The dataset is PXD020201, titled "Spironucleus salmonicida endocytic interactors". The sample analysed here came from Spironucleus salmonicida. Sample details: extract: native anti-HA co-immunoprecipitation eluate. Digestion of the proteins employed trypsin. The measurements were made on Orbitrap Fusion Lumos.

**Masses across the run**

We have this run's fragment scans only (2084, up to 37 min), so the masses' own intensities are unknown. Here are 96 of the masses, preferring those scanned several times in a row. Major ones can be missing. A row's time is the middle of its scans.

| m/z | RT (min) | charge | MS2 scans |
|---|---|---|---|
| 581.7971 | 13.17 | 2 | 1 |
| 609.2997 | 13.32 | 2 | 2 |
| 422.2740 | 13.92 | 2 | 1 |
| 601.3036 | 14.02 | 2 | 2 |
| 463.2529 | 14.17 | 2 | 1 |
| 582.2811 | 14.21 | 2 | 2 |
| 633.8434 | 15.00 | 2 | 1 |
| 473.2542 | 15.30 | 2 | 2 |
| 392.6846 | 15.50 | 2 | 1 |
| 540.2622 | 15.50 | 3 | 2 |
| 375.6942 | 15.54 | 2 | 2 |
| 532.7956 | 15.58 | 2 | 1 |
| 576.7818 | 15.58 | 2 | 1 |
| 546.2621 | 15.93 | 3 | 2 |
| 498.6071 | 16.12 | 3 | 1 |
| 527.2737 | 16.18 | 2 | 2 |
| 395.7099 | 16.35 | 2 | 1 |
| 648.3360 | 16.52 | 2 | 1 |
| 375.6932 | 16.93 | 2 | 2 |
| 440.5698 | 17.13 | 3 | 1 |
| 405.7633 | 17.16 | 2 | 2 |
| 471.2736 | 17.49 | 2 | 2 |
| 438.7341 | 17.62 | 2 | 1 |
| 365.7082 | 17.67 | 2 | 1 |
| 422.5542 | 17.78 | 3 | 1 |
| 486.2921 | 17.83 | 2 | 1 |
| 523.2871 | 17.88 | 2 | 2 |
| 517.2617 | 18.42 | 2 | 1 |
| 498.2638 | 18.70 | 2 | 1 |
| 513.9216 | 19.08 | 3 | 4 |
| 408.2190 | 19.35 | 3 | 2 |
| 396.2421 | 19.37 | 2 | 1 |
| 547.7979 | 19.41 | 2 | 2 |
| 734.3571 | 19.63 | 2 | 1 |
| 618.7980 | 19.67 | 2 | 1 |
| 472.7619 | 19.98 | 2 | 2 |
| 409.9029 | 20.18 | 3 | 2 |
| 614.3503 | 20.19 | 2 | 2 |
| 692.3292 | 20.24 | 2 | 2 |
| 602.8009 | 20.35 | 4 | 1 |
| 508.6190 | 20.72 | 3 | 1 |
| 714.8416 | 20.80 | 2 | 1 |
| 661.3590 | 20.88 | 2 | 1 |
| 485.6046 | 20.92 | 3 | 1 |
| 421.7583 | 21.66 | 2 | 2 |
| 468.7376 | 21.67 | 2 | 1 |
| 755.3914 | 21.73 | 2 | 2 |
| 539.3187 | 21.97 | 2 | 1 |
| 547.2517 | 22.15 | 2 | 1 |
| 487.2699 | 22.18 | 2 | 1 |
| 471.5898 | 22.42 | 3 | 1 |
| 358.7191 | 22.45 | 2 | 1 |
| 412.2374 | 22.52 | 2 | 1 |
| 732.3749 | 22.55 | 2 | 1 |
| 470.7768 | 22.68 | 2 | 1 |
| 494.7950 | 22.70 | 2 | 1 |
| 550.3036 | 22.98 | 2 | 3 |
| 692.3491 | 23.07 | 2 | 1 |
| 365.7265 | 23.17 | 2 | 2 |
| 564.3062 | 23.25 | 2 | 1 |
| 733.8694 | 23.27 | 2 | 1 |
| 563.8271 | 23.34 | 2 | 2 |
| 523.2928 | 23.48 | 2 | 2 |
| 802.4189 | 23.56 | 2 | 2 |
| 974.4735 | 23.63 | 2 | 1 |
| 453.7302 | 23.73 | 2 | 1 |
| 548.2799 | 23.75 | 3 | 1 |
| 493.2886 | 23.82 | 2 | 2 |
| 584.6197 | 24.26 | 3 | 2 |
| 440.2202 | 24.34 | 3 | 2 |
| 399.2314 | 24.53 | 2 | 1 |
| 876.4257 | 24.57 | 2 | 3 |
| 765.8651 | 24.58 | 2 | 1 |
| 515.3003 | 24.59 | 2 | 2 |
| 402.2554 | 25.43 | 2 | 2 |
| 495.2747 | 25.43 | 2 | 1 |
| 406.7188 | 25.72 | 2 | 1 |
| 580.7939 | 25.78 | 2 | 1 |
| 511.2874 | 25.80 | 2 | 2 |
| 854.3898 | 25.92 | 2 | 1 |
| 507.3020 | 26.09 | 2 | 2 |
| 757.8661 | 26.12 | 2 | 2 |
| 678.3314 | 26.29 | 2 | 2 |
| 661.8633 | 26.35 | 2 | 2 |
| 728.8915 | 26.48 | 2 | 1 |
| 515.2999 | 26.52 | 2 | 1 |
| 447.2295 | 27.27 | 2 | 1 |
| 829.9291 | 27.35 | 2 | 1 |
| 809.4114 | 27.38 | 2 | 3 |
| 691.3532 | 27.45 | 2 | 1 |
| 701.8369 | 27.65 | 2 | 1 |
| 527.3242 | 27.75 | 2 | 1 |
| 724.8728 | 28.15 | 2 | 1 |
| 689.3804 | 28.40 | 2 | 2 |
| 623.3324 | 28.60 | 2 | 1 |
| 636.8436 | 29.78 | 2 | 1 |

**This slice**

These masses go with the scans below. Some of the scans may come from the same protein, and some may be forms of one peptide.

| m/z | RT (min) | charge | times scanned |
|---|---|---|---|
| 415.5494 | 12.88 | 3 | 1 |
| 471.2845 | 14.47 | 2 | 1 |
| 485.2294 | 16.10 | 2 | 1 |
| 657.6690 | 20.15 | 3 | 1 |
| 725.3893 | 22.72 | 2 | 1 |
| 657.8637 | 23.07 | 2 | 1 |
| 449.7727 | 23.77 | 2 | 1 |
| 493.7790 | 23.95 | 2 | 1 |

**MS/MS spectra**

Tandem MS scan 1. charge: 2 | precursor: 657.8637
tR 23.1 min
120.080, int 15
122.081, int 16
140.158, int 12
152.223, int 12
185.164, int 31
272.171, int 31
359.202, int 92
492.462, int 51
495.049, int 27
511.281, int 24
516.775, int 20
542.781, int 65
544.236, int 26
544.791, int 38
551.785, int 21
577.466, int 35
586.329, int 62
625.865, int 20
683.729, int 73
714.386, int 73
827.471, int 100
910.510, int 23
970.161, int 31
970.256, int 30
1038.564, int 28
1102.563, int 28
Potential peptides:
- LVQM(ox)LQNLSPR: firm
Ion assignments: a2 at 185.164, y2 at 272.171, y3 at 359.202, y9-18(2+) at 542.781, y9(2+) at 551.785, y5 at 586.329, parent-64(2+) at 625.865, y6 at 714.386, y7 at 827.471, y8-64 at 910.510, y9-64 at 1038.564, y9 at 1102.563

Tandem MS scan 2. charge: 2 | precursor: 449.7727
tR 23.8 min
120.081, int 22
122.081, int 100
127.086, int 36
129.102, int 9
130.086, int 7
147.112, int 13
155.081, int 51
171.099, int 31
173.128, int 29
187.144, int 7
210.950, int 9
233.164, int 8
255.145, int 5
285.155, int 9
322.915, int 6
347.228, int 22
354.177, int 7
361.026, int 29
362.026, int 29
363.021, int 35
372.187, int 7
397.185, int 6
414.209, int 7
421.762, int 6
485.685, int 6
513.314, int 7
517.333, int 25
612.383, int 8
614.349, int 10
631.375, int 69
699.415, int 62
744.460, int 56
Potential peptides:
- GPINGISLK: firm
Ion assignments: a2 at 127.086, y1-18 at 129.102, y1-17 at 130.086, y1 at 147.112, b2 at 155.081, internal ING at 285.155, y3 at 347.228, internal NGIS at 372.187, y5 at 517.333, y6-17 at 614.349, y6 at 631.375, y7 at 744.460

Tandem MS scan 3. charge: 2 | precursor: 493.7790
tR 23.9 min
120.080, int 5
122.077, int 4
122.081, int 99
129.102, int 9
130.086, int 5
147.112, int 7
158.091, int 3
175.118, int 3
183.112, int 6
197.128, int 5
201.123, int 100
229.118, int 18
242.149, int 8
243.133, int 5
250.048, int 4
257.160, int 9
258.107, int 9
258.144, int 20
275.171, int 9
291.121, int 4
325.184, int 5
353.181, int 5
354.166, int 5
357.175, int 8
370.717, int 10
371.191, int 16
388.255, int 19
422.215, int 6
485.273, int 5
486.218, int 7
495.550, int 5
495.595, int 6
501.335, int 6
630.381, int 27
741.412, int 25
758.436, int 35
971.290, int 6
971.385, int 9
Potential peptides:
- DLQEIIQK: firm
Ion assignments: y1-18 at 129.102, y1-17 at 130.086, y1 at 147.112, a2 at 201.123, b2 at 229.118, internal LQ at 242.149, internal EI at 243.133, y2-18 at 257.160, internal QE at 258.107, y2-17 at 258.144, y2 at 275.171, internal LQE-18 at 353.181, b3 at 357.175, y6-18(2+) at 370.717, internal LQE at 371.191, y3 at 388.255, b4 at 486.218, y4 at 501.335, y5 at 630.381, y6-17 at 741.412, y6 at 758.436

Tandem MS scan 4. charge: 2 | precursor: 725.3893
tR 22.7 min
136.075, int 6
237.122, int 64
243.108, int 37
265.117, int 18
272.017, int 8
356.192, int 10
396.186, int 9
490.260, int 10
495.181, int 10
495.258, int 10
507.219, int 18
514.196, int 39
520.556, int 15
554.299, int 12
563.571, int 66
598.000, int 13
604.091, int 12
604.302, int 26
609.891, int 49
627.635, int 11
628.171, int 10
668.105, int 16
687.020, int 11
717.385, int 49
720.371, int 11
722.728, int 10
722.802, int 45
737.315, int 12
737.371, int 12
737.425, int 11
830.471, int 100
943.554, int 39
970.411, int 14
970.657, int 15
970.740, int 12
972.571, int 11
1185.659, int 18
Potential peptides:
- TYNQILLNSQQK: firm
Ion assignments: immonium Y at 136.075, a2 at 237.122, internal NQ at 243.108, b2 at 265.117, internal NQI at 356.192, y4 at 490.260, b4 at 507.219, y5 at 604.302, y6 at 717.385, y7 at 830.471, y8 at 943.554, y10 at 1185.659

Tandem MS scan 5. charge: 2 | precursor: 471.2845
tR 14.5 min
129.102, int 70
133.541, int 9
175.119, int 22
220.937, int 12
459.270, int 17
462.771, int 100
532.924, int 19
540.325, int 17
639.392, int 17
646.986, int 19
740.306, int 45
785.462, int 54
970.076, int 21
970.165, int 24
Potential peptides:
- RAGVVGVQR: firm
Ion assignments: y1 at 175.119, y4 at 459.270, parent-17(2+) at 462.771, b6 at 540.325, b7 at 639.392, y8 at 785.462

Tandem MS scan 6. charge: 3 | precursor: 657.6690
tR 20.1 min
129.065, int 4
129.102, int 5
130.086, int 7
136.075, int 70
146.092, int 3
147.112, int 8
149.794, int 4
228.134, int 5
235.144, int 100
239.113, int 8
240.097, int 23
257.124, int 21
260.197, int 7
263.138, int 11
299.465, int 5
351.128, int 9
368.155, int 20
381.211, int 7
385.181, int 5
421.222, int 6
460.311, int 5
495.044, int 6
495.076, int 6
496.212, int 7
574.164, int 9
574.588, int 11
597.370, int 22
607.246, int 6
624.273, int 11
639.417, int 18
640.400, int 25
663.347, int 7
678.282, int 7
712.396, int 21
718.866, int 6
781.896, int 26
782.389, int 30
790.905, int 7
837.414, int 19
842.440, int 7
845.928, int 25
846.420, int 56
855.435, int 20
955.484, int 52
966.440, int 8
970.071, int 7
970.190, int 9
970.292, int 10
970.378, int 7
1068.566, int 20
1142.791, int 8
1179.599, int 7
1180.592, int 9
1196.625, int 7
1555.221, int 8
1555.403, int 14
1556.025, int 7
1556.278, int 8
Potential peptides:
- YVQQQQQLNEDHSILK: firm
Ion assignments: y1-18 at 129.102, y1-17 at 130.086, immonium Y at 136.075, y1 at 147.112, internal VQ at 228.134, a2 at 235.144, internal QQ at 257.124, y2 at 260.197, b2 at 263.138, internal QQQ at 385.181, y7(2+) at 421.222, y4 at 460.311, y5 at 597.370, y6 at 712.396, y13-18(2+) at 781.896, y13-17(2+) at 782.389, y13(2+) at 790.905, y14-18(2+) at 845.928, y14-17(2+) at 846.420, y8 at 955.484, y9 at 1068.566, y10-17 at 1179.599, y10 at 1196.625

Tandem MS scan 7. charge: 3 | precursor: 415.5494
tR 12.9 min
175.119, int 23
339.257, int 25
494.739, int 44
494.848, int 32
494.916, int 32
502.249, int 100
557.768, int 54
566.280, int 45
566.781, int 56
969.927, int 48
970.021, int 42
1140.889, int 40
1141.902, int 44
Potential peptides:
- LQEEERERR: good
Ion assignments: y1 at 175.119, y7(2+) at 502.249, y8-17(2+) at 557.768, y8(2+) at 566.280, y8(2+) iso1 at 566.781

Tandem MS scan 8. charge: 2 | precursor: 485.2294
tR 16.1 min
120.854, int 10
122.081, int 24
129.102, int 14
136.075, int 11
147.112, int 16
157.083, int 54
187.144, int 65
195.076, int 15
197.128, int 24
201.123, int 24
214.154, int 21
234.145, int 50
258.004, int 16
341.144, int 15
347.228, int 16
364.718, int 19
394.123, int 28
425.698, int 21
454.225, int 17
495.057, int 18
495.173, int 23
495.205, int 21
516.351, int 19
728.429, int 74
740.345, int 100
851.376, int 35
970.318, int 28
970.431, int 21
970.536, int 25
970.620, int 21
Potential peptides:
- TQYDDLSK: fair
Ion assignments: y1-18 at 129.102, immonium Y at 136.075, y1 at 147.112, y2 at 234.145, y3 at 347.228, internal YDD at 394.123, y7-18(2+) at 425.698, y6 at 740.345, y7-17 at 851.376

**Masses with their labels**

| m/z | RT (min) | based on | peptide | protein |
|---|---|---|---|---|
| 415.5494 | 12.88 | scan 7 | LQEEERERR | Ribosomal protein S17 (V6LNW4) |
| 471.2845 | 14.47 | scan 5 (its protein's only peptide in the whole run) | RAGVVGVQR | Ribosomal protein S18 (V6LNK0) (rests on one peptide) |
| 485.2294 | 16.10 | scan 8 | TQYDDLSK (uncertain) | Uncharacterized protein (V6LSB0), if the peptide is right |
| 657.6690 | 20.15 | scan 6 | YVQQQQQLNEDHSILK | Uncharacterized protein (V6LSB0) |
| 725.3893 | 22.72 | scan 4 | TYNQILLNSQQK | Kinase, CMGC DYRK (V6LMW0) |
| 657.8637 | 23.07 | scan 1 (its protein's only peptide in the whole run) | LVQM(ox)LQNLSPR | ADP-specific phosphofructokinase (V6LR97) (rests on one peptide) |
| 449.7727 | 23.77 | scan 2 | GPINGISLK | Ribosomal protein S17 (V6LNW4) |
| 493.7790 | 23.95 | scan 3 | DLQEIIQK | Kinase, CMGC DYRK (V6LMW0) |

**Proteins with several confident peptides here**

- Scans 2 and 7: 2 peptides of Ribosomal protein S17 (SS50377_13676, V6LNW4). These scans cover residues 66-83 of its 117 residues.
- Scans 3 and 4: 2 peptides of Kinase, CMGC DYRK (SS50377_18361, V6LMW0). These scans cover residues 21-32 and 342-349 of its 392 residues.